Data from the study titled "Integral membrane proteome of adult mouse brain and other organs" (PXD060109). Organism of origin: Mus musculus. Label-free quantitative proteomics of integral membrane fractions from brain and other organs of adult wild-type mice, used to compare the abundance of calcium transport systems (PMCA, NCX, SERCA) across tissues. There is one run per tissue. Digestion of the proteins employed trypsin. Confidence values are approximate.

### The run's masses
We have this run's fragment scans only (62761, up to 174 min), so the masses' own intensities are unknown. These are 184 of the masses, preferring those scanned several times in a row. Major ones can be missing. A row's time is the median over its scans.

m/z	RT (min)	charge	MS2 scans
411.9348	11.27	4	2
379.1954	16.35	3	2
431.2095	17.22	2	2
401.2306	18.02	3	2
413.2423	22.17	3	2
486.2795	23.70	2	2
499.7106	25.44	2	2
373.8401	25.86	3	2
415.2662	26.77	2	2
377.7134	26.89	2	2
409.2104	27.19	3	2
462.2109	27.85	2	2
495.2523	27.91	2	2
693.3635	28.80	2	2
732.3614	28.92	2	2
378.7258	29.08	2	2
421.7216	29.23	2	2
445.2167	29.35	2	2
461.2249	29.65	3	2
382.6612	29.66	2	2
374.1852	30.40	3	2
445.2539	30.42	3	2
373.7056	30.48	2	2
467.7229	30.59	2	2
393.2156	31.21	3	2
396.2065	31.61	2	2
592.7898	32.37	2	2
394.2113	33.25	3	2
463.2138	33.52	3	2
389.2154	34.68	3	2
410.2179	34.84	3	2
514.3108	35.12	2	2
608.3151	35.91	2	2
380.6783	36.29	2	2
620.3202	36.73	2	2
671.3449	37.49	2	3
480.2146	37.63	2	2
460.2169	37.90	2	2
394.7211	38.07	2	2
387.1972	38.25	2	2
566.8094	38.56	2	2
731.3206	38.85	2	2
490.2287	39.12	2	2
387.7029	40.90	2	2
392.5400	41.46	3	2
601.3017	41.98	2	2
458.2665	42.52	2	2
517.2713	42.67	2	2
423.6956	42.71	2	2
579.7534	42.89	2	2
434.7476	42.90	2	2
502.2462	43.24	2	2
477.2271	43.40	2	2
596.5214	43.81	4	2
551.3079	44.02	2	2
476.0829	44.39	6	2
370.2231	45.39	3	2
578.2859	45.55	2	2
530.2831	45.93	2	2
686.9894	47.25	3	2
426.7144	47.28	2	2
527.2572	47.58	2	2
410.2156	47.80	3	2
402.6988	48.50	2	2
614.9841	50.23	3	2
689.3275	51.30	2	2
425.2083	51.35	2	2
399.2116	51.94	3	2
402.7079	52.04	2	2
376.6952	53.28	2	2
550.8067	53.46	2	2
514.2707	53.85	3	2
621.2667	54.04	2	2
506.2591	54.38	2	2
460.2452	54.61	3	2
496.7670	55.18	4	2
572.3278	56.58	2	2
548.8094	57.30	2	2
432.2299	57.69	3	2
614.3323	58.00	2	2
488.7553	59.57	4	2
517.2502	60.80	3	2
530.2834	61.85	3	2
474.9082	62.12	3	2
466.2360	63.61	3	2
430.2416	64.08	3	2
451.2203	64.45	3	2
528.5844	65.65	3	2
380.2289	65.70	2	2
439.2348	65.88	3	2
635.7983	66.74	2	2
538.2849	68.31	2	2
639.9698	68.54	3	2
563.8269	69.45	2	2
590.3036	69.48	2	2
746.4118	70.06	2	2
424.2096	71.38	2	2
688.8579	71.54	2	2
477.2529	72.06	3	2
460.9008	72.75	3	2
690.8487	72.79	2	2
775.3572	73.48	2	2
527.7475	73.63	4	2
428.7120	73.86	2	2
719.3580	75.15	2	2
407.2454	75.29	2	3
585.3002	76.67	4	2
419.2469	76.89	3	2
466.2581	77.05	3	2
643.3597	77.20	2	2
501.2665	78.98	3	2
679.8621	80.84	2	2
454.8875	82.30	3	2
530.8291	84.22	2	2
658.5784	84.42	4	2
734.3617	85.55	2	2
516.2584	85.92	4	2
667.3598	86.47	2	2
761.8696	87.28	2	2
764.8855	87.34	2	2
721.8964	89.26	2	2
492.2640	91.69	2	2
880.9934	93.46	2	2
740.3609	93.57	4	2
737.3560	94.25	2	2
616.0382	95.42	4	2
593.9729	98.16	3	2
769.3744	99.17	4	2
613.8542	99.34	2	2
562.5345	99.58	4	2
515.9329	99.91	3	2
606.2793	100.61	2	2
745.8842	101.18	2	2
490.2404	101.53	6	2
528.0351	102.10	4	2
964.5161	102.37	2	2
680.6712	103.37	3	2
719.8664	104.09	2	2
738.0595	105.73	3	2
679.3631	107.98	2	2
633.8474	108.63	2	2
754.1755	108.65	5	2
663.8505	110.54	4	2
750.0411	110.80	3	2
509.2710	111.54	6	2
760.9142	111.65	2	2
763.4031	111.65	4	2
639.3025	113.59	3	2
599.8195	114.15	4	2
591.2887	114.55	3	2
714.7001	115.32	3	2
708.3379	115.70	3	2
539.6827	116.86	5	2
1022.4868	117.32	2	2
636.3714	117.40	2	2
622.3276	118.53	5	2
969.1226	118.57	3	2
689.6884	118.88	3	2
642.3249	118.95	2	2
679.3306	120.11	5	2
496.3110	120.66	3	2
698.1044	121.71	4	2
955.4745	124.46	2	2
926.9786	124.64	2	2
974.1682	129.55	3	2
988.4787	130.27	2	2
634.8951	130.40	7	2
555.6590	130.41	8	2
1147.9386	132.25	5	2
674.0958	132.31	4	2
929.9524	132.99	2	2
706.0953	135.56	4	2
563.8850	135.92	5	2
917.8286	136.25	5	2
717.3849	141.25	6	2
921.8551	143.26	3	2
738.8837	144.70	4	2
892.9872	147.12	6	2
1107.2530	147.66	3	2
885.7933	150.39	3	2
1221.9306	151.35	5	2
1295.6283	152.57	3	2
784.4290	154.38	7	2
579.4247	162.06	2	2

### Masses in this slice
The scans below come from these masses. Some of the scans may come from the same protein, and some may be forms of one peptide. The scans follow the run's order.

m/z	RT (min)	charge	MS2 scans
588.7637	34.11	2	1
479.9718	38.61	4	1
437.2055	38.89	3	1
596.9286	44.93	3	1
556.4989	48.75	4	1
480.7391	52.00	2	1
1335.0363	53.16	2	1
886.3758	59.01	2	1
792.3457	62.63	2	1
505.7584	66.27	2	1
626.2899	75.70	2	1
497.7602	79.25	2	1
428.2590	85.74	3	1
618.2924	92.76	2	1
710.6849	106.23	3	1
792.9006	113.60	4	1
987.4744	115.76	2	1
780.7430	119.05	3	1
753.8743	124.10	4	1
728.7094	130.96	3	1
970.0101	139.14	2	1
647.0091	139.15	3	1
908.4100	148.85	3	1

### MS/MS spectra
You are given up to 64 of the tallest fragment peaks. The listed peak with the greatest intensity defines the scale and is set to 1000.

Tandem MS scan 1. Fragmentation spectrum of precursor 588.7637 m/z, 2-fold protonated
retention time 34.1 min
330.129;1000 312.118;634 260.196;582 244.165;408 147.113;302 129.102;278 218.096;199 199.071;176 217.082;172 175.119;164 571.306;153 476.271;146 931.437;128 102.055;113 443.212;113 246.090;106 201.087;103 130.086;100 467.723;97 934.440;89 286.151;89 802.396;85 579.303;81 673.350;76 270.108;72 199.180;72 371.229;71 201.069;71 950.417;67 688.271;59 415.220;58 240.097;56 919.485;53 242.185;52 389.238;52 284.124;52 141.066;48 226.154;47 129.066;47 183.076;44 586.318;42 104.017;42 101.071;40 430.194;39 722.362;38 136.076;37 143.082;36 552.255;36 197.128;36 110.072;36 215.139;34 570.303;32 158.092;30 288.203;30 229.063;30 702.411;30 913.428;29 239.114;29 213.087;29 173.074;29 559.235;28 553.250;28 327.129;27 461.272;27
Top hit: AC[+71.0371]EESGGLDPK, 90%
Protein: Sodium channel protein type 7 subunit alpha (Scn7a, B1AYL1)
Fragment matches: imm(E) at 102.06; y1-H2O at 129.10; y1-NH3 at 130.09; y1 at 147.11; a2 at 218.10; y2-H2O at 226.15; y2 at 244.17; b2 at 246.09; y10(2+) at 553.25; y6 at 586.32; y7 at 673.35; y8 at 802.40; y9-H2O at 913.43; y9 at 931.44

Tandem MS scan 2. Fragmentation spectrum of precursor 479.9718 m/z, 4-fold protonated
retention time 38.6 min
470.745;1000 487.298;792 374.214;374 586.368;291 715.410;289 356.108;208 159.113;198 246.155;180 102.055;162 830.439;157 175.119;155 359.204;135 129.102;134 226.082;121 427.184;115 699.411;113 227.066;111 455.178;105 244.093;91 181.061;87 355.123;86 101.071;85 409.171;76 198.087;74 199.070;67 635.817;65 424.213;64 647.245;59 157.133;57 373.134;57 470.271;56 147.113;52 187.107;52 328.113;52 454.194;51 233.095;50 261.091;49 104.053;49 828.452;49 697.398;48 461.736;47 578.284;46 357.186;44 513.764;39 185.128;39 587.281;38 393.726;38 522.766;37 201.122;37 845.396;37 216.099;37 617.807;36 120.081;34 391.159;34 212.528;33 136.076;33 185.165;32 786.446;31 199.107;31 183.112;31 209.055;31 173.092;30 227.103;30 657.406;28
Top hit: KC[+57.0215]NEDPEEEEGLKPSR, 99%
Protein: Sodium channel protein type 7 subunit alpha (Scn7a, B1AYL1)
Fragment matches: imm(E) at 102.06; y1 at 175.12; y3 at 359.20; y7(2+) at 393.73; y11(3+) at 424.21; y4-NH3 at 470.27; y4 at 487.30; y9-H2O(2+) at 513.76; y9(2+) at 522.77; y10-H2O(2+) at 578.28; y11(2+) at 635.82; b5 at 647.25; y6 at 657.41; y7 at 786.45
Probably co-isolated: QDEVLQAR, 2+, precursor 479.75. Ions: b2 at 244.09; y2 at 246.16; b3 at 373.13; y3 at 374.21; y5 at 586.37; y6 at 715.41; y7 at 830.44

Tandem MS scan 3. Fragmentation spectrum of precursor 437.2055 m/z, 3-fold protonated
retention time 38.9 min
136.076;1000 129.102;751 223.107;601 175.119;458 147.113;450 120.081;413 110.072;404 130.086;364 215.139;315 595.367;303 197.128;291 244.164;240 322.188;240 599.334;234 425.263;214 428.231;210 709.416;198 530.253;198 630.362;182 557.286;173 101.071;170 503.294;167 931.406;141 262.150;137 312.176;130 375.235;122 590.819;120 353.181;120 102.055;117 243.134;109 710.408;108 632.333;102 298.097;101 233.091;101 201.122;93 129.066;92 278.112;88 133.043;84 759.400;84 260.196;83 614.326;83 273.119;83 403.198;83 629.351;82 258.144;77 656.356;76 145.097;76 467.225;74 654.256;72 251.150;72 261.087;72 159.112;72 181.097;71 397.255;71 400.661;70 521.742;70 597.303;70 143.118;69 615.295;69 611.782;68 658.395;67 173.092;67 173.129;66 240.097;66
Top hit: SYKDC[+57.0215]VC[+57.0215]HIK, 99%
Protein: Sodium channel protein type 7 subunit alpha (Scn7a, B1AYL1)
Fragment matches: imm(H) at 110.07; y1-H2O at 129.10; y1-NH3 at 130.09; imm(C(cam)) at 133.04; imm(Y) at 136.08; y1 at 147.11; b3-H2O(2+) at 181.10; a2 at 223.11; b2-H2O at 233.09; y2 at 260.20; y3 at 397.26; y8-NH3(2+) at 521.74; y8(2+) at 530.25; y4 at 557.29; y9(2+) at 611.78; b5 at 654.26; y5 at 656.36; y7 at 931.41

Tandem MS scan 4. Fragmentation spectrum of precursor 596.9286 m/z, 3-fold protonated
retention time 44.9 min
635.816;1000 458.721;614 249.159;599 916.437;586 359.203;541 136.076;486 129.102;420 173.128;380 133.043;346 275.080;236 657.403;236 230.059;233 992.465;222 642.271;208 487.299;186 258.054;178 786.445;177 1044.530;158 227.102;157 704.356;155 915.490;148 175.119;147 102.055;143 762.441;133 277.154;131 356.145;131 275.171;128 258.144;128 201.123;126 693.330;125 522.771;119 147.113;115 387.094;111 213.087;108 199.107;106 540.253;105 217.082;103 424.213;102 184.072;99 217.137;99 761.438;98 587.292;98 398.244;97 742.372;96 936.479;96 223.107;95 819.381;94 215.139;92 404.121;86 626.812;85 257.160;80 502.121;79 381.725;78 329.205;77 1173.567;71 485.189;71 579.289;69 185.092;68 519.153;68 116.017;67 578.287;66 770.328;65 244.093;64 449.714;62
Compared with scan 2, this peptide measures about 128.09 Da lighter. Recurring here: that scan's y1, y3, y4, y6, y7, y9(2+) and y11(2+). Shifted by that mass: that scan's b5 to 519.15 (b4 here).
Top hit: C[+57.0215]NEDPEEEEGLKPSR, 99%
Protein: Sodium channel protein type 7 subunit alpha (Scn7a, B1AYL1)
Fragment matches: imm(E) at 102.06; a1 at 133.04; y1 at 175.12; b2-NH3 at 258.05; b2 at 275.08; y6(2+) at 329.21; internal PEE at 356.15; y3 at 359.20; b3-NH3 at 387.09; b3 at 404.12; internal PEEE at 485.19; y4 at 487.30; b4-NH3 at 502.12; b4 at 519.15; y9(2+) at 522.77; y10-H2O(2+) at 578.29; y10(2+) at 587.29; y11-H2O(2+) at 626.81; y11(2+) at 635.82; y6 at 657.40; y12(2+) at 693.33; y7 at 786.45; y8 at 915.49; y9 at 1044.53; y10 at 1173.57

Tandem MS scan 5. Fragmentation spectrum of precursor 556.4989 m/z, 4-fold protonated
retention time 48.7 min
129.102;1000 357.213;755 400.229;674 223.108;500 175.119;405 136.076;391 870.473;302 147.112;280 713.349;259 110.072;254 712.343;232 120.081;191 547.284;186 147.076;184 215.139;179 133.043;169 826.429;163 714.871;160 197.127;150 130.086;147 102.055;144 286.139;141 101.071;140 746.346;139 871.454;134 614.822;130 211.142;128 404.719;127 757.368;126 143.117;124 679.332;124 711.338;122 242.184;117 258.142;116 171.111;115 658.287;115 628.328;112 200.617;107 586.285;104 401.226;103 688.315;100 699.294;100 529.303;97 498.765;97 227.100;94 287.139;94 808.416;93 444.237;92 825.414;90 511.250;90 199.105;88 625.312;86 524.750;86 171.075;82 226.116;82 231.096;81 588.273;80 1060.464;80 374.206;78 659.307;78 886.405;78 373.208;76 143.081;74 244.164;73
Top hit: SYKDC[+57.0215]VC[+57.0215]HIKEDC[+57.0215]QPQR, 90%
Protein: Sodium channel protein type 7 subunit alpha (Scn7a, B1AYL1)
Fragment matches: imm(Q) at 101.07; imm(E) at 102.06; imm(H) at 110.07; imm(C(cam)) at 133.04; imm(Y) at 136.08; y1 at 175.12; y3(2+) at 200.62; a2 at 223.11; y3 at 400.23; y4-NH3 at 511.25; y15(3+) at 658.29; y5 at 688.32; y8 at 1060.46

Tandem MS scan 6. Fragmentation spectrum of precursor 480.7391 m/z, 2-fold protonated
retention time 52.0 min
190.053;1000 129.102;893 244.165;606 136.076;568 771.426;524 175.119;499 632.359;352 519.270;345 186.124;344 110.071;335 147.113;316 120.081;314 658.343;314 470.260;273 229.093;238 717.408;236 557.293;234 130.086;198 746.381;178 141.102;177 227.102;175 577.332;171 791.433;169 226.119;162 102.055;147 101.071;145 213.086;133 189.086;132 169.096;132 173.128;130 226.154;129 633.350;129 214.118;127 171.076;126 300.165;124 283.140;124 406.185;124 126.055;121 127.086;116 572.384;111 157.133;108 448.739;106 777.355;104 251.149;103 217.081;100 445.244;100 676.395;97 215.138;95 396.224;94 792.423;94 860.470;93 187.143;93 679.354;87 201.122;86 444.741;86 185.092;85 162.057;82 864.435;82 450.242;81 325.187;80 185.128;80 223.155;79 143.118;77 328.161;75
Top hit: [+42.0106]-M[+15.9949]LTSPEPK, 99%
Protein: Sodium channel protein type 7 subunit alpha (Scn7a, B1AYL1)
Fragment matches: imm(E) at 102.06; y1-H2O at 129.10; y1-NH3 at 130.09; y1 at 147.11; a1 at 162.06; b1 at 190.05; y2-H2O at 226.15; y2 at 244.17; precursor-CH4SO(2+) at 448.74; y4 at 470.26; y5 at 557.29; y6 at 658.34; y7 at 771.43

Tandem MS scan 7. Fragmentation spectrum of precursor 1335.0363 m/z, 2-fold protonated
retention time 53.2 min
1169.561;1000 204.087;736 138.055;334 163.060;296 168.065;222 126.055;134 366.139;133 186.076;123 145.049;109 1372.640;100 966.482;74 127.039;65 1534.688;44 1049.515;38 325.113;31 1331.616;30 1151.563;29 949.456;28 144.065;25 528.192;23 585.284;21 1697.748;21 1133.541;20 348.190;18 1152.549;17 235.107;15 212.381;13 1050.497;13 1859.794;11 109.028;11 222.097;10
Top hit: YALLC[+57.0215]GN[+1702.5813]R, 90%
Protein: Sodium channel protein type 7 subunit alpha (Scn7a, B1AYL1)
Fragment matches: HexNAc fragment oxonium at 138.06; HexNAc fragment oxonium at 144.07; HexNAc-2H2O oxonium at 168.07; HexNAc-H2O oxonium at 186.08; HexNAc oxonium at 204.09; b2 at 235.11; b3 at 348.19; HexHexNAc oxonium at 366.14; Hex2HexNAc oxonium at 528.19; Y1(2+) at 585.28; Y0 at 966.48; Y1 at 1169.56; Y2 at 1372.64; Y3 at 1534.69

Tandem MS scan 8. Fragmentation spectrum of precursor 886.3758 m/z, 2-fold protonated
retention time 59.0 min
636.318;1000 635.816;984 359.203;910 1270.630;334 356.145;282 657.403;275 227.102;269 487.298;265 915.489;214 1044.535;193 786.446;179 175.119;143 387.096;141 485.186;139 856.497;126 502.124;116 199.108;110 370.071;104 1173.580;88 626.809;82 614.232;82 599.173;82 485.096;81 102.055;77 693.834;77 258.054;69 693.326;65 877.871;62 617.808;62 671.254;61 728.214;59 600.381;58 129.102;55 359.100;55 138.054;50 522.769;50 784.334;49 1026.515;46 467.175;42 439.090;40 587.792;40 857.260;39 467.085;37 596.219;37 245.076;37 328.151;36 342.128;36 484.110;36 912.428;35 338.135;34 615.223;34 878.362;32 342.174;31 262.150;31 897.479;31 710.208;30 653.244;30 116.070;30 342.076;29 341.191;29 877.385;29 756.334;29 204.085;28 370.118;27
Compared with scan 4, this peptide measures about 17.03 Da lighter. Recurring here: that scan's y6, y7, y8, y9, y9(2+), y10, y11(2+) and y12(2+). Moved by the same mass: scan 4's b2 to 258.05, b3 to 387.10, b4 to 502.12.
Top hit: C[+57.0215]N[-17.0265]EDPEEEEGLKPSR, 75%
Protein: Sodium channel protein type 7 subunit alpha (Scn7a, B1AYL1), if the peptide is right
Fragment matches: imm(E) at 102.06; y1 at 175.12; internal PE-CO at 199.11; internal PE at 227.10; internal ED at 245.08; b2 at 258.05; y2 at 262.15; internal PEE-H2O at 338.14; y3-H2O at 341.19; internal EDP at 342.13; y3-NH3 at 342.17; internal PEE at 356.15; a3 at 359.10; y3 at 359.20; b3-NH3 at 370.07; b3 at 387.10; b4-H2O at 484.11; b4-NH3 at 485.10; internal PEEE at 485.19; y4 at 487.30; b4 at 502.12; y9(2+) at 522.77; b5 at 599.17; y5 at 600.38; internal PEEEE at 614.23; y11-H2O(2+) at 626.81; y11(2+) at 635.82; y11(2+) iso1 at 636.32; y6 at 657.40; internal PEEEEG at 671.25; y12(2+) at 693.33; b6-H2O at 710.21; b6 at 728.21; y7 at 786.45; b7 at 857.26; y8-H2O at 897.48; y8 at 915.49; y9-H2O at 1026.52; y9 at 1044.54; y10 at 1173.58; y11 at 1270.63

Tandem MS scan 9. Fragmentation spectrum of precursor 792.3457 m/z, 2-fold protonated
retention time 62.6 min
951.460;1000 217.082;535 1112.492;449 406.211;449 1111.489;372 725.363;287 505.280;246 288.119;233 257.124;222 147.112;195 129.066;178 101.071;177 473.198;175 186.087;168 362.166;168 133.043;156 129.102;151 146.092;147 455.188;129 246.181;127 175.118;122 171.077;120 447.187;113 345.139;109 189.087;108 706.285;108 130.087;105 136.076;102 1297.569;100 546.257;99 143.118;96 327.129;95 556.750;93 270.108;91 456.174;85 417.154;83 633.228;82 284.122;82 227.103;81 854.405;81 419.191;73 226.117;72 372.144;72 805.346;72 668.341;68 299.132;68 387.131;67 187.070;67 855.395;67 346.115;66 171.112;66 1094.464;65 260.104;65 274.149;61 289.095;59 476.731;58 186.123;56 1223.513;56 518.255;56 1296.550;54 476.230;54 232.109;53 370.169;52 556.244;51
Top hit: TDAGQC[+57.0215]PEGYVC[+57.0215]VK, 99%
Protein: Sodium channel protein type 7 subunit alpha (Scn7a, B1AYL1)
Fragment matches: imm(Q) at 101.07; internal AG at 129.07; y1-H2O at 129.10; y1-NH3 at 130.09; imm(C(cam)) at 133.04; imm(Y) at 136.08; y1 at 147.11; internal GQ at 186.09; internal DA at 187.07; a2 at 189.09; b2 at 217.08; internal PE at 227.10; internal VC[+57.0215]-CO at 232.11; y2 at 246.18; internal AGQ at 257.12; internal VC[+57.0215] at 260.10; b3-H2O at 270.11; internal PEG at 284.12; b3 at 288.12; internal QC[+57.0215] at 289.10; b4-H2O at 327.13; b4 at 345.14; internal GQC[+57.0215] at 346.12; internal C[+57.0215]PE at 387.13; y3 at 406.21; internal AGQC[+57.0215] at 417.15; y7-NH3(2+) at 419.19; internal PEGY at 447.19; b5-H2O at 455.19; b5-NH3 at 456.17; b5 at 473.20; y8(2+) at 476.23; y8(2+) iso1 at 476.73; y4 at 505.28; internal PEGYV at 546.26; y9(2+) at 556.24; b6 at 633.23; y5 at 668.34; internal PEGYVC[+57.0215] at 706.29; y6 at 725.36; y7 at 854.41; y8 at 951.46; y9-NH3 at 1094.46; y9 at 1111.49; y9 iso1 at 1112.49

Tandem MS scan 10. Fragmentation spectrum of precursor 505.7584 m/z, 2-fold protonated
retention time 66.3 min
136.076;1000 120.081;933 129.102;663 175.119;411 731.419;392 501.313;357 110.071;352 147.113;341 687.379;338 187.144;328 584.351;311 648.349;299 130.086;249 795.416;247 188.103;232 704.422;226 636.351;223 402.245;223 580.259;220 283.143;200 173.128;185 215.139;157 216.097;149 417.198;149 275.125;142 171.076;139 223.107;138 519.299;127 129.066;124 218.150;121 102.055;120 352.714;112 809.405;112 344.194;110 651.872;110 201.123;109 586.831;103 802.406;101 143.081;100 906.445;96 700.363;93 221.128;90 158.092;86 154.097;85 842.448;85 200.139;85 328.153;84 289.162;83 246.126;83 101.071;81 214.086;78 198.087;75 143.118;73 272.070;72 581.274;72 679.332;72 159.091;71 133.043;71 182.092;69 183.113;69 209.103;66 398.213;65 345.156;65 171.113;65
Top hit: NTFM[+15.9949]VLNR, 99%
Protein: Sodium channel protein type 7 subunit alpha (Scn7a, B1AYL1)
Fragment matches: imm(F) at 120.08; y1-NH3 at 158.09; y1 at 175.12; a2 at 188.10; b2-H2O at 198.09; b2 at 216.10; y2 at 289.16; b3-H2O at 345.16; y6(2+) at 398.21; y3 at 402.25; y4 at 501.31; y5-CH4SO at 584.35; y5 at 648.35; y6-CH4SO at 731.42; y6 at 795.42

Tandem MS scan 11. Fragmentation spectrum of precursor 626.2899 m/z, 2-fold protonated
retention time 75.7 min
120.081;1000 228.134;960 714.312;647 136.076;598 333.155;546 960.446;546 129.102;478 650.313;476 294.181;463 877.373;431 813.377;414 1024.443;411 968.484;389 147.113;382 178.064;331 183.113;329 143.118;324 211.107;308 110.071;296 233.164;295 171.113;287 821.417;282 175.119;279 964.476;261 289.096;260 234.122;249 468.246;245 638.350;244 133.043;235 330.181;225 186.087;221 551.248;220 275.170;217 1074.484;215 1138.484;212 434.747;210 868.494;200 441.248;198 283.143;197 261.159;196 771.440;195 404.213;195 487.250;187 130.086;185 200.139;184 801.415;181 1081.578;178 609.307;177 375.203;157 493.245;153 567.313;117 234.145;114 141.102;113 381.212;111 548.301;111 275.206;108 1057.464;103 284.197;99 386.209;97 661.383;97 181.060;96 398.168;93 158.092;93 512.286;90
Top hit: INFYYM[+15.9949]EGAK, 99%
Protein: Sodium channel protein type 7 subunit alpha (Scn7a, B1AYL1)
Fragment matches: imm(F) at 120.08; y1-H2O at 129.10; y1-NH3 at 130.09; imm(Y) at 136.08; y1 at 147.11; a2 at 200.14; b2-NH3 at 211.11; b2 at 228.13; y3 at 275.17; b3 at 375.20; y4 at 404.21; y5-CH4SO at 487.25; y5 at 551.25; y6-CH4SO at 650.31; y6 at 714.31; y7-CH4SO at 813.38; y7 at 877.37; y8-CH4SO at 960.45; y8 at 1024.44; y9-CH4SO at 1074.48; y9 at 1138.48
Probably co-isolated: AVIFC[+57.0215]LSADKK, 2+, precursor 626.34. Ions: b2 at 171.11; y2 at 275.21; b3 at 284.20; y5 at 548.30; y6 at 661.38; y7 at 821.42; y8 at 968.48

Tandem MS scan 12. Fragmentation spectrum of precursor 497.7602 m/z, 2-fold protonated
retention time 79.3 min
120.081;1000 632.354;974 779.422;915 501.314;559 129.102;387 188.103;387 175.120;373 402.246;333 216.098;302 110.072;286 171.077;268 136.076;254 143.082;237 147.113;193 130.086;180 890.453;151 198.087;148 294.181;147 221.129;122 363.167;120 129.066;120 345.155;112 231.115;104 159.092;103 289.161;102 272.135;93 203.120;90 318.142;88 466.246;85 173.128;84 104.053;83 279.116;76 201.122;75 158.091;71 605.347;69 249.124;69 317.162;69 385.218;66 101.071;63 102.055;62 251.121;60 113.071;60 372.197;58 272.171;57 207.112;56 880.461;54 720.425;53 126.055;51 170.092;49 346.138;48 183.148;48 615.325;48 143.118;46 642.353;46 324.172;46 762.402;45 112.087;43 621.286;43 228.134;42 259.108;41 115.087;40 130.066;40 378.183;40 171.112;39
Against scan 10, this peptide measures about 16.00 Da lighter. The peaks in common include that scan's b2, y1, y2, y3 and y4. Shifted by that mass: that scan's y5 to 632.35, y6 to 779.42.
Top hit: NTFMVLNR, 99%
Protein: Sodium channel protein type 7 subunit alpha (Scn7a, B1AYL1)
Fragment matches: imm(M) at 104.05; imm(R-NH3) at 112.09; imm(F) at 120.08; y1-NH3 at 158.09; y1 at 175.12; a2 at 188.10; b2-H2O at 198.09; internal MV-CO at 203.12; b2 at 216.10; internal TF-CO at 221.13; internal LN at 228.13; internal MV at 231.12; internal TF at 249.12; internal FM-CO at 251.12; y2-NH3 at 272.14; internal FM at 279.12; y2 at 289.16; b3-H2O at 345.16; b3-NH3 at 346.14; b3 at 363.17; internal FMV at 378.18; y3-NH3 at 385.22; y3 at 402.25; y4 at 501.31; y5-NH3 at 615.33; y5 at 632.35; y6-NH3 at 762.40; y6 at 779.42

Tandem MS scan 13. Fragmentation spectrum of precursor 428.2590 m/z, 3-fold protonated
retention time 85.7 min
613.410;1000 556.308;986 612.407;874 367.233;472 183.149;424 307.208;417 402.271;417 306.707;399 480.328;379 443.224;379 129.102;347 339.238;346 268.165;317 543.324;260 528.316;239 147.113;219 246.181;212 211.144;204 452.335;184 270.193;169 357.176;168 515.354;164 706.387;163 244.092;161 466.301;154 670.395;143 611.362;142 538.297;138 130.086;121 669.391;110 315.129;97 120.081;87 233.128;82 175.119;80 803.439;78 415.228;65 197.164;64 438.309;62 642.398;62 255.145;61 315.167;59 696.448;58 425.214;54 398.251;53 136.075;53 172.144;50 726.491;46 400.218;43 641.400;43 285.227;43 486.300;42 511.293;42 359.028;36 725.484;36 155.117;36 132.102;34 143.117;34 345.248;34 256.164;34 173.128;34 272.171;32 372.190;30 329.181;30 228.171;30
Top hit: RLPIPYGTLPR, 90%
Protein: Sodium channel protein type 7 subunit alpha (Scn7a, B1AYL1)
Fragment matches: imm(Y) at 136.08; y1 at 175.12; y2-NH3 at 255.15; b2 at 270.19; y2 at 272.17; a4 at 452.34; b4 at 480.33; y4 at 486.30; y5 at 543.32; y6 at 706.39; y7 at 803.44
Probably co-isolated: KADGALLPIGVVK, 3+, precursor 427.60. Ions: y1 at 147.11; y2 at 246.18; b3 at 315.17; y3 at 345.25; b4 at 372.19; y4 at 402.27; b5 at 443.22; y5 at 515.35; b6 at 556.31; y6 at 612.41; b7 at 669.39

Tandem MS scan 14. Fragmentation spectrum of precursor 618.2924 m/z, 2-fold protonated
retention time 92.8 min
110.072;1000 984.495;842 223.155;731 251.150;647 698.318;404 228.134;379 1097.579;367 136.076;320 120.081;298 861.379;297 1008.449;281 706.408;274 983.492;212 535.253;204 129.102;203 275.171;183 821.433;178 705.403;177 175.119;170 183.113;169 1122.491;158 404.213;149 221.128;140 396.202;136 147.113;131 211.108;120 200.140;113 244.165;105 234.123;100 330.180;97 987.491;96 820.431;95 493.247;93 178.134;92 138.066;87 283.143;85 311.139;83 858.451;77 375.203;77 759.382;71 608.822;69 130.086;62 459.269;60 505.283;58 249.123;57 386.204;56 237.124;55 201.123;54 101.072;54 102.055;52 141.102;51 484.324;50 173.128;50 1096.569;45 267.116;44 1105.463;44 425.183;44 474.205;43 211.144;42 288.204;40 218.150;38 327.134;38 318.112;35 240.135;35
Relative to scan 11, this peptide measures about 15.99 Da lighter. Recurring here: scan 11's b2, b3, y1, y3 and y4. Shifted by that mass: that scan's y5 to 535.25, y6 to 698.32, y7 to 861.38, y8 to 1008.45, y9 to 1122.49.
Top hit: INFYYMEGAK, 99%
Protein: Sodium channel protein type 7 subunit alpha (Scn7a, B1AYL1)
Fragment matches: imm(E) at 102.06; imm(F) at 120.08; y1-H2O at 129.10; y1-NH3 at 130.09; imm(Y) at 136.08; y1 at 147.11; a2 at 200.14; y2-NH3 at 201.12; b2-NH3 at 211.11; y2 at 218.15; b2 at 228.13; y3 at 275.17; internal MEG at 318.11; b3 at 375.20; y4-H2O at 386.20; y4 at 404.21; internal NFY at 425.18; internal FYY at 474.21; y5 at 535.25; y6 at 698.32; y7 at 861.38; y8 at 1008.45; y9-NH3 at 1105.46; y9 at 1122.49
Probably co-isolated: HLYDFVGNIR, 2+, precursor 617.32. Ions: y1 at 175.12; b2 at 251.15; y2 at 288.20; y4 at 459.27; y6 at 705.40; y7 at 820.43; y8 at 983.49

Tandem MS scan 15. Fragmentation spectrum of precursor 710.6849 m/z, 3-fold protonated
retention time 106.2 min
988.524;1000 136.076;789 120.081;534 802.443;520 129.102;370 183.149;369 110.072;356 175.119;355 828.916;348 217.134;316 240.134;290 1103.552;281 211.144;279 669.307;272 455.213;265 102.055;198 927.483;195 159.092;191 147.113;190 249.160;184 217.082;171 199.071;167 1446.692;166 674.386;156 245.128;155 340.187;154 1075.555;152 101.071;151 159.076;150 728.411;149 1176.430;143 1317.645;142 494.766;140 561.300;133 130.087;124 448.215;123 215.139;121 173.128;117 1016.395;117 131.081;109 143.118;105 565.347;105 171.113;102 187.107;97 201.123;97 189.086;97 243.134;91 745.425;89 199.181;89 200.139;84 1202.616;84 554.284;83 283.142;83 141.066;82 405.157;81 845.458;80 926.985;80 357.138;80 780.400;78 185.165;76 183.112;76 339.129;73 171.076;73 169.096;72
Top hit: GTVSEPLEDVDPYYYVKR, 99%
Protein: Sodium channel protein type 7 subunit alpha (Scn7a, B1AYL1)
Fragment matches: imm(E) at 102.06; a2 at 131.08; imm(Y) at 136.08; b2-H2O at 141.07; b2 at 159.08; y1 at 175.12; b3-H2O at 240.13; internal EPL at 340.19; internal PLED at 455.21; y7(2+) at 494.77; internal PLEDV at 554.28; y4 at 565.35; internal PLEDVD at 669.31; y5 at 728.41; y13(2+) at 828.92; y7 at 988.52; y8 at 1103.55; y9 at 1202.62; y10 at 1317.65; y11 at 1446.69

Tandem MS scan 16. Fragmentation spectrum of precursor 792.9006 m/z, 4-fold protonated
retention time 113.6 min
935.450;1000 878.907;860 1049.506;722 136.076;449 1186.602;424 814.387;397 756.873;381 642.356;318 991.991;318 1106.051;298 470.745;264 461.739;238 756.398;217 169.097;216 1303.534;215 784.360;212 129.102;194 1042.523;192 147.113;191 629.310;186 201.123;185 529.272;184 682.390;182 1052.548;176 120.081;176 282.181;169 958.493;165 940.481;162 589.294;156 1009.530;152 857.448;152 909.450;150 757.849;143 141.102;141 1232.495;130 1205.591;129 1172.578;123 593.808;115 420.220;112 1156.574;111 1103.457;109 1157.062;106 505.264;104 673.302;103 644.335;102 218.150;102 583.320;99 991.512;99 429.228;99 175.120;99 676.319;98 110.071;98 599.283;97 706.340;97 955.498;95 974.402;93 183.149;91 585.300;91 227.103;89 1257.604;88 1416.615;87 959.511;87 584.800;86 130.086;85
Top hit: RSPTSINTTLDILEDTTLGHREEPETSR, 99%
Protein: Sodium channel protein type 7 subunit alpha (Scn7a, B1AYL1)
Fragment matches: imm(H) at 110.07; y1 at 175.12; internal SI at 201.12; internal EP at 227.10; b8-H2O(2+) at 420.22; b8(2+) at 429.23; b9-H2O(2+) at 470.75; b5 at 529.27; b11-H2O(2+) at 584.80; b11-NH3(2+) at 585.30; y5 at 589.29; b11(2+) at 593.81; y10(2+) at 599.28; b6 at 642.36; b7 at 756.40; y13(2+) at 756.87; y14(2+) at 814.39; b8 at 857.45; y15(2+) at 878.91; y16(2+) at 935.45; b9-H2O at 940.48; b9 at 958.49; y17(2+) at 991.99; y18(2+) at 1049.51; y19(2+) at 1106.05; y20(2+) at 1156.57; b11 at 1186.60
Probably co-isolated: APLAEEWDYMTMK, 2+, precursor 792.86. Ions: y1 at 147.11; b2 at 169.10; b3 at 282.18; y5 at 673.30; y8 at 1103.46; y9 at 1232.50; y10 at 1303.53; y11 at 1416.62

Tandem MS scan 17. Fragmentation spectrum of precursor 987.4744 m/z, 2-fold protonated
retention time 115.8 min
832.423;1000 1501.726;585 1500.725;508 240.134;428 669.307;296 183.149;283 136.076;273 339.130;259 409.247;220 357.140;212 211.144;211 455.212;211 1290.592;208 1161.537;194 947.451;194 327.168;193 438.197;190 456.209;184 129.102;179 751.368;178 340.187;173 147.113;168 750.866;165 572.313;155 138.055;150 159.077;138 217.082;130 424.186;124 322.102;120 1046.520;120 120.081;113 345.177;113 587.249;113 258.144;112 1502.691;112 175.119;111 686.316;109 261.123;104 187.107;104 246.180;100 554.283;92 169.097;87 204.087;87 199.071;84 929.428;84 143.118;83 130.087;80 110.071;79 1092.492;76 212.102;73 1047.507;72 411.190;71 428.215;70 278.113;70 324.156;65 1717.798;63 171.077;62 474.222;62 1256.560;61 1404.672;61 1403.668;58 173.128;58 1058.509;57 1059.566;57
Compared with scan 15, the neutral mass is about 156.10 Da lighter. Recurring here: that scan's b2. Shifted by that mass: scan 15's y4 to 409.25 (y3 here), y5 to 572.31 (y4 here), y7 to 832.42 (y6 here), y8 to 947.45 (y7 here), y9 to 1046.52 (y8 here).
Top hit: GTVSEPLEDVDPYYYVK, 99%
Protein: Sodium channel protein type 7 subunit alpha (Scn7a, B1AYL1)
Fragment matches: y1-H2O at 129.10; y1-NH3 at 130.09; imm(Y) at 136.08; y1 at 147.11; b2 at 159.08; internal VS-H2O at 169.10; internal PL-CO at 183.15; internal VS at 187.11; internal SE-H2O at 199.07; internal PL at 211.14; internal SE at 217.08; b3-H2O at 240.13; y2 at 246.18; b3 at 258.14; internal PY at 261.12; b4-H2O at 327.17; internal EPL at 340.19; b4 at 345.18; y3 at 409.25; internal PYY at 424.19; internal PLED at 455.21; b5-H2O at 456.21; b5 at 474.22; internal PLEDV at 554.28; y4 at 572.31; internal PYYY at 587.25; internal PLEDVD at 669.31; internal PYYYV at 686.32; y12(2+) at 750.87; y12(2+) iso1 at 751.37; y6 at 832.42; y7 at 947.45; y8 at 1046.52; y9 at 1161.54; y10 at 1290.59; y11 at 1403.67; y11 iso1 at 1404.67; y12 at 1500.73; y12 iso1 at 1501.73

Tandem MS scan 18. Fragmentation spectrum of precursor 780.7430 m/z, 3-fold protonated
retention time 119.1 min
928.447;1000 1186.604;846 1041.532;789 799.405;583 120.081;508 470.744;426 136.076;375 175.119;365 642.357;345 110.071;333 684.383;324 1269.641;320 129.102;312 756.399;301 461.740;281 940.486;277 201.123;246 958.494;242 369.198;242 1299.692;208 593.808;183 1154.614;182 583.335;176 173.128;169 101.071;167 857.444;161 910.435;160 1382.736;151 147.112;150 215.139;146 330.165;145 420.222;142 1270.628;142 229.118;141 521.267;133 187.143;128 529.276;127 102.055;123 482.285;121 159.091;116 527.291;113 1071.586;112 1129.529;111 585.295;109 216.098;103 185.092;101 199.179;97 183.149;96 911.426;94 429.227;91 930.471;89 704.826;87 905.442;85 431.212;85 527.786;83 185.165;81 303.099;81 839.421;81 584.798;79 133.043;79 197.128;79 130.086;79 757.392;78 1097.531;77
Against scan 16, this peptide measures about 828.37 Da lighter. The peaks in common include scan 16's b6, b7, b8, b8(2+), b9, b11, b11(2+) and y1. Shifted by that mass, divided by the ion's charge: that scan's y16(2+) to 521.27 (y9(2+) here).
Top hit: RSPTSINTTLDILEDTTLGHR, 99%
Protein: Sodium channel protein type 7 subunit alpha (Scn7a, B1AYL1)
Fragment matches: imm(E) at 102.06; imm(H) at 110.07; internal SI-CO at 173.13; y1 at 175.12; internal SP at 185.09; internal TL-CO at 187.14; internal TL-H2O at 197.13; internal SI at 201.12; internal TL at 215.14; internal NT at 216.10; internal LD at 229.12; internal TLD at 330.17; y3 at 369.20; b8-H2O(2+) at 420.22; b8(2+) at 429.23; internal TTLD at 431.21; b9-H2O(2+) at 470.74; y4 at 482.29; y9(2+) at 521.27; b10-H2O(2+) at 527.29; b10-NH3(2+) at 527.79; b5 at 529.28; y5 at 583.34; b11-H2O(2+) at 584.80; b11-NH3(2+) at 585.30; b11(2+) at 593.81; b6 at 642.36; y6 at 684.38; b7 at 756.40; y7 at 799.41; b8 at 857.44; y8-H2O at 910.44; y8-NH3 at 911.43; y8 at 928.45; b9-H2O at 940.49; b9 at 958.49; y9 at 1041.53; b10 at 1071.59; y10 at 1154.61; b11 at 1186.60; y11 at 1269.64; b12 at 1299.69; y12 at 1382.74

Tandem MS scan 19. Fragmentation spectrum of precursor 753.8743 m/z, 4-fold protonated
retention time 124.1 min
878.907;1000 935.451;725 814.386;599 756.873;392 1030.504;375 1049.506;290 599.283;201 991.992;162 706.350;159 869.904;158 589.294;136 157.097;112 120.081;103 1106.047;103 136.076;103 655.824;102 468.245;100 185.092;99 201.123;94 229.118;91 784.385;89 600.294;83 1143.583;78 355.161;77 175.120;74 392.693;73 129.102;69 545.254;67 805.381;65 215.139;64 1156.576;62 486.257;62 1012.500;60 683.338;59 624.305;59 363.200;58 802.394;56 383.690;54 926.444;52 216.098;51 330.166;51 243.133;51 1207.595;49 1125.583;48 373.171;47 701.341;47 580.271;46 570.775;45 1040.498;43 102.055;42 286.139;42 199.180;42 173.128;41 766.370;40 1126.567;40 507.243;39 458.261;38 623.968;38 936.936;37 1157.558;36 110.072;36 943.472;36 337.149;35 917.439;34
Against scan 16, the neutral mass is about 156.11 Da lighter. Recurring here: that scan's y13(2+), y14(2+), y15(2+), y16(2+), y17(2+), y18(2+), y19(2+) and y20(2+). Moved by the same mass: scan 16's b5 to 373.17 (b4 here), b6 to 486.26 (b5 here), b7 to 600.29 (b6 here), b8 to 701.34 (b7 here), b9 to 802.39 (b8 here).
Top hit: SPTSINTTLDILEDTTLGHREEPETSR, 98%
Protein: Sodium channel protein type 7 subunit alpha (Scn7a, B1AYL1)
Fragment matches: imm(E) at 102.06; imm(H) at 110.07; a2 at 157.10; internal SI-CO at 173.13; y1 at 175.12; b2 at 185.09; internal SI at 201.12; internal TL at 215.14; internal NT at 216.10; internal LD at 229.12; internal LE at 243.13; b3 at 286.14; internal TLD at 330.17; b4-H2O at 355.16; y3 at 363.20; b4 at 373.17; a5 at 458.26; b5-H2O at 468.25; b5 at 486.26; y9(2+) at 570.78; y5 at 589.29; y10(2+) at 599.28; b6 at 600.29; y16(3+) at 623.97; y16(3+) iso1 at 624.31; y11(2+) at 655.82; b7-H2O at 683.34; b7 at 701.34; y12(2+) at 706.35; y13(2+) at 756.87; b8-H2O at 784.39; b8 at 802.39; y14-H2O(2+) at 805.38; y14(2+) at 814.39; y15-H2O(2+) at 869.90; y15(2+) at 878.91; y16-H2O(2+) at 926.44; y16(2+) at 935.45; y25(3+) at 943.47; y17(2+) at 991.99; b10-H2O at 1012.50; b10 at 1030.50; y18-H2O(2+) at 1040.50; y18(2+) at 1049.51; y19(2+) at 1106.05; b11-H2O at 1125.58; b11-NH3 at 1126.57; b11 at 1143.58; y20(2+) at 1156.58

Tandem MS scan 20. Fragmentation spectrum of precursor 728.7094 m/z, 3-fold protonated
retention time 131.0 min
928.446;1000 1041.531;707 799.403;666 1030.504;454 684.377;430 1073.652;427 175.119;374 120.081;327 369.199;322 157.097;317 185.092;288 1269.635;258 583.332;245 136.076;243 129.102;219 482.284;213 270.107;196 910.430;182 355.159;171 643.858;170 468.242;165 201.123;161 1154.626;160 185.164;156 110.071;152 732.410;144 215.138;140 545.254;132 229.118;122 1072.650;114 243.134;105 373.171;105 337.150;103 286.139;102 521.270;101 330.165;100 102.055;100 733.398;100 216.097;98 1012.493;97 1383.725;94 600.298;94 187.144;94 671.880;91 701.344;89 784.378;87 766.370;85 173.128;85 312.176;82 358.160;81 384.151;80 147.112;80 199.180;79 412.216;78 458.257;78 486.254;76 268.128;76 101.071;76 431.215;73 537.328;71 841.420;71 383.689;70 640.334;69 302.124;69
Against scan 18, the neutral mass is about 156.10 Da lighter. Recurring here: that scan's y5, y6, y7, y8, y9, y9(2+), y10 and y11. Moved by the same mass: that scan's b5 to 373.17 (b4 here), b6 to 486.25 (b5 here), b7 to 600.30 (b6 here), b8 to 701.34 (b7 here), b11 to 1030.50 (b10 here).
Top hit: SPTSINTTLDILEDTTLGHR, 99%
Protein: Sodium channel protein type 7 subunit alpha (Scn7a, B1AYL1)
Fragment matches: imm(E) at 102.06; imm(H) at 110.07; a2 at 157.10; internal SI-CO at 173.13; y1 at 175.12; b2 at 185.09; internal TL-CO at 187.14; internal SI at 201.12; internal TL at 215.14; internal NT at 216.10; internal LD at 229.12; internal LE at 243.13; b3-H2O at 268.13; b3 at 286.14; y2 at 312.18; internal TLD at 330.17; b4-H2O at 355.16; internal LED at 358.16; y3 at 369.20; b4 at 373.17; internal TTLD at 431.22; a5 at 458.26; b5-H2O at 468.24; y4 at 482.28; b5 at 486.25; y9(2+) at 521.27; y5 at 583.33; b6 at 600.30; y6 at 684.38; b7 at 701.34; b8-H2O at 784.38; y7 at 799.40; y15-NH3(2+) at 841.42; y8-H2O at 910.43; y8 at 928.45; b10-H2O at 1012.49; b10 at 1030.50; y9 at 1041.53; y10 at 1154.63; y11 at 1269.64

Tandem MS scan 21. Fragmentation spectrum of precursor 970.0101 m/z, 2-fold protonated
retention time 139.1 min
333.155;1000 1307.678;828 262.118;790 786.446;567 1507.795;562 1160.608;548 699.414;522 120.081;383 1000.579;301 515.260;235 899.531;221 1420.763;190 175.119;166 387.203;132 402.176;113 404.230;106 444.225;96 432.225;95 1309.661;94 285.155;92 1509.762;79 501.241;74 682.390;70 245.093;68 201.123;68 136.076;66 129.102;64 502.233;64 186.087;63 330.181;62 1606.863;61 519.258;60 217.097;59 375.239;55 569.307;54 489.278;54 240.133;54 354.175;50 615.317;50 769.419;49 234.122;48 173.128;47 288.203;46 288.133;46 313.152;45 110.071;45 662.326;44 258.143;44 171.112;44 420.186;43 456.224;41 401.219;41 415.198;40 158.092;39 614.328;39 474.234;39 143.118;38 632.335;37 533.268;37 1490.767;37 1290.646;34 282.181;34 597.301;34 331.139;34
Top hit: FNAVSIFC[+57.0215]TLSPLNSLR, 99%
Protein: Sodium channel protein type 7 subunit alpha (Scn7a, B1AYL1)
Fragment matches: imm(F) at 120.08; internal AV-CO at 143.12; y1-NH3 at 158.09; internal AV at 171.11; internal SI-CO at 173.13; y1 at 175.12; internal NA at 186.09; internal SI at 201.12; a2 at 234.12; internal AVS-H2O at 240.13; b2-NH3 at 245.09; internal AVS at 258.14; b2 at 262.12; internal NAV at 285.16; y2 at 288.20; b3 at 333.16; y3 at 375.24; a4 at 404.23; b4-NH3 at 415.20; b4 at 432.23; y4 at 489.28; b5-H2O at 501.24; b5-NH3 at 502.23; b5 at 519.26; b6-H2O at 614.33; b6-NH3 at 615.32; b6 at 632.34; y6-NH3 at 682.39; y6 at 699.41; y7-NH3 at 769.42; y7 at 786.45; y8 at 899.53; y9 at 1000.58; y10 at 1160.61; y11-NH3 at 1290.65; y11 at 1307.68; y12 at 1420.76; y13-NH3 at 1490.77; y13 at 1507.80; y14 at 1606.86

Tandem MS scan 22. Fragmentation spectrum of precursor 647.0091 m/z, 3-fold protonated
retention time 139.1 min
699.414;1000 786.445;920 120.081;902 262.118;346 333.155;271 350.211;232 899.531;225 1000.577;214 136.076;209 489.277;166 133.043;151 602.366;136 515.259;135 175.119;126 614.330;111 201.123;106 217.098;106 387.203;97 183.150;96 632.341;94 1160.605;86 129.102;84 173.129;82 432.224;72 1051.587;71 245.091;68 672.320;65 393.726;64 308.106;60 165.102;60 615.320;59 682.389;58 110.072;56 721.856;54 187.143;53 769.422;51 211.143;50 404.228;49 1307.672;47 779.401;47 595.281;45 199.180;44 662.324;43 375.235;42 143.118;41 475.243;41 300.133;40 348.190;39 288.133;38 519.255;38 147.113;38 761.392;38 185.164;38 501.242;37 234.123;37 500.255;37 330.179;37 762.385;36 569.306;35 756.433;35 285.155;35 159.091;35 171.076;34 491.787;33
The same neutral mass as scan 21, at another charge and at about the same time. Recurring here: that scan's y3, y4, y6, y7, y8, y9, y10 and y11.
Top hit: FNAVSIFC[+57.0215]TLSPLNSLR, 99%
Protein: Sodium channel protein type 7 subunit alpha (Scn7a, B1AYL1)
Fragment matches: imm(F) at 120.08; imm(C(cam)) at 133.04; internal SI-CO at 173.13; y1 at 175.12; internal PL-CO at 183.15; internal SI at 201.12; internal PL at 211.14; a2 at 234.12; b2-NH3 at 245.09; b2 at 262.12; internal NAV at 285.16; internal FC[+57.0215] at 308.11; internal SIF-H2O at 330.18; b3 at 333.16; internal SIF at 348.19; y6(2+) at 350.21; y3 at 375.24; y7(2+) at 393.73; a4 at 404.23; b4 at 432.22; y4 at 489.28; y9-H2O(2+) at 491.79; b5-H2O at 501.24; b5 at 519.26; y5 at 602.37; b6-H2O at 614.33; b6 at 632.34; y6-NH3 at 682.39; y6 at 699.41; b7-H2O at 761.39; b7-NH3 at 762.39; y7-NH3 at 769.42; b7 at 779.40; y7 at 786.45; y8 at 899.53; y9 at 1000.58; y10 at 1160.61; y11 at 1307.67

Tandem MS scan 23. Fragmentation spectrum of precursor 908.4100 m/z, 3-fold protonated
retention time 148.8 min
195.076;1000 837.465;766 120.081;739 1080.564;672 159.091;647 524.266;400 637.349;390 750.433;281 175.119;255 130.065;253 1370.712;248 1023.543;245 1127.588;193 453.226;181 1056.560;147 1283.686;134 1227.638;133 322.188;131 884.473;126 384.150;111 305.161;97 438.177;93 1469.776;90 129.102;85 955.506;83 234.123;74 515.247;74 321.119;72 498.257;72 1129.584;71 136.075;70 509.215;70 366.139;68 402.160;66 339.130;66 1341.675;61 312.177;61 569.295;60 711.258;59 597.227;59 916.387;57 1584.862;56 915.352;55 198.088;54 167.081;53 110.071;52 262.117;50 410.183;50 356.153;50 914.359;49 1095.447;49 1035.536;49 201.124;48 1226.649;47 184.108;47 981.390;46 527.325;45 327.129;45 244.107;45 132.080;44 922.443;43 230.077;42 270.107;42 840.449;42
Top hit: EGTNPDNGFTSFDNFGWSLLAMFR, 99%
Protein: Sodium channel protein type 7 subunit alpha (Scn7a, B1AYL1)
Fragment matches: imm(F) at 120.08; imm(W) at 159.09; y1 at 175.12; internal SL at 201.12; internal DN at 230.08; internal NF-CO at 234.12; internal GW at 244.11; internal NF at 262.12; b3-H2O at 270.11; y2-NH3 at 305.16; y2 at 322.19; internal NPD at 327.13; b4-H2O at 384.15; b4 at 402.16; y3 at 453.23; y4 at 524.27; y5 at 637.35; b7-NH3 at 711.26; y6 at 750.43; y7 at 837.47; b9-H2O at 914.36; b9-NH3 at 915.35; y8 at 1023.54; y9 at 1080.56; y10 at 1227.64; y11 at 1341.68

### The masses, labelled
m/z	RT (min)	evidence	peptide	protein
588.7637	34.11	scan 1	AC[+71.0371]EESGGLDPK	Scn7a
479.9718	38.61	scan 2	KC[+57.0215]NEDPEEEEGLKPSR	Scn7a
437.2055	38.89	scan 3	SYKDC[+57.0215]VC[+57.0215]HIK	Scn7a
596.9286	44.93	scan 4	C[+57.0215]NEDPEEEEGLKPSR	Scn7a
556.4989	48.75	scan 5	SYKDC[+57.0215]VC[+57.0215]HIKEDC[+57.0215]QPQR	Scn7a
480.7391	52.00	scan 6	[+42.0106]-M[+15.9949]LTSPEPK	Scn7a
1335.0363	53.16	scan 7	YALLC[+57.0215]GN[+1702.5813]R	Scn7a
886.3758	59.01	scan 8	C[+57.0215]N[-17.0265]EDPEEEEGLKPSR (uncertain)	Scn7a, if the peptide is right
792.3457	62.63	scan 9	TDAGQC[+57.0215]PEGYVC[+57.0215]VK	Scn7a
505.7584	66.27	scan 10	NTFM[+15.9949]VLNR	Scn7a
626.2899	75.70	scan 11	INFYYM[+15.9949]EGAK	Scn7a
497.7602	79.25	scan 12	NTFMVLNR	Scn7a
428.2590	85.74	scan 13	RLPIPYGTLPR	Scn7a
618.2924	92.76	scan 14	INFYYMEGAK	Scn7a
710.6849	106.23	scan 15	GTVSEPLEDVDPYYYVKR	Scn7a
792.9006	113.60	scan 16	RSPTSINTTLDILEDTTLGHREEPETSR	Scn7a
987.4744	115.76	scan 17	GTVSEPLEDVDPYYYVK	Scn7a
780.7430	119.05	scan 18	RSPTSINTTLDILEDTTLGHR	Scn7a
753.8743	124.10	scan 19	SPTSINTTLDILEDTTLGHREEPETSR	Scn7a
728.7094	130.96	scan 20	SPTSINTTLDILEDTTLGHR	Scn7a
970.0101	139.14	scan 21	FNAVSIFC[+57.0215]TLSPLNSLR	Scn7a
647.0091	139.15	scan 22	FNAVSIFC[+57.0215]TLSPLNSLR	Scn7a
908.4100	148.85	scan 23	EGTNPDNGFTSFDNFGWSLLAMFR	Scn7a

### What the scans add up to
- Scans 1, 2, 3, 4, 5, 6, 7, 9, 10, 11, 12, 13, 14, 15, 16, 17, 18, 19, 20, 21, 22 and 23: 19 peptides of Sodium channel protein type 7 subunit alpha (Scn7a, B1AYL1). These scans cover residues 1-8, 28-43, 50-86, 93-109, 294-349, 405-415, 442-469 and 652-668 of its 1681 residues. Scan 8 may belong here too.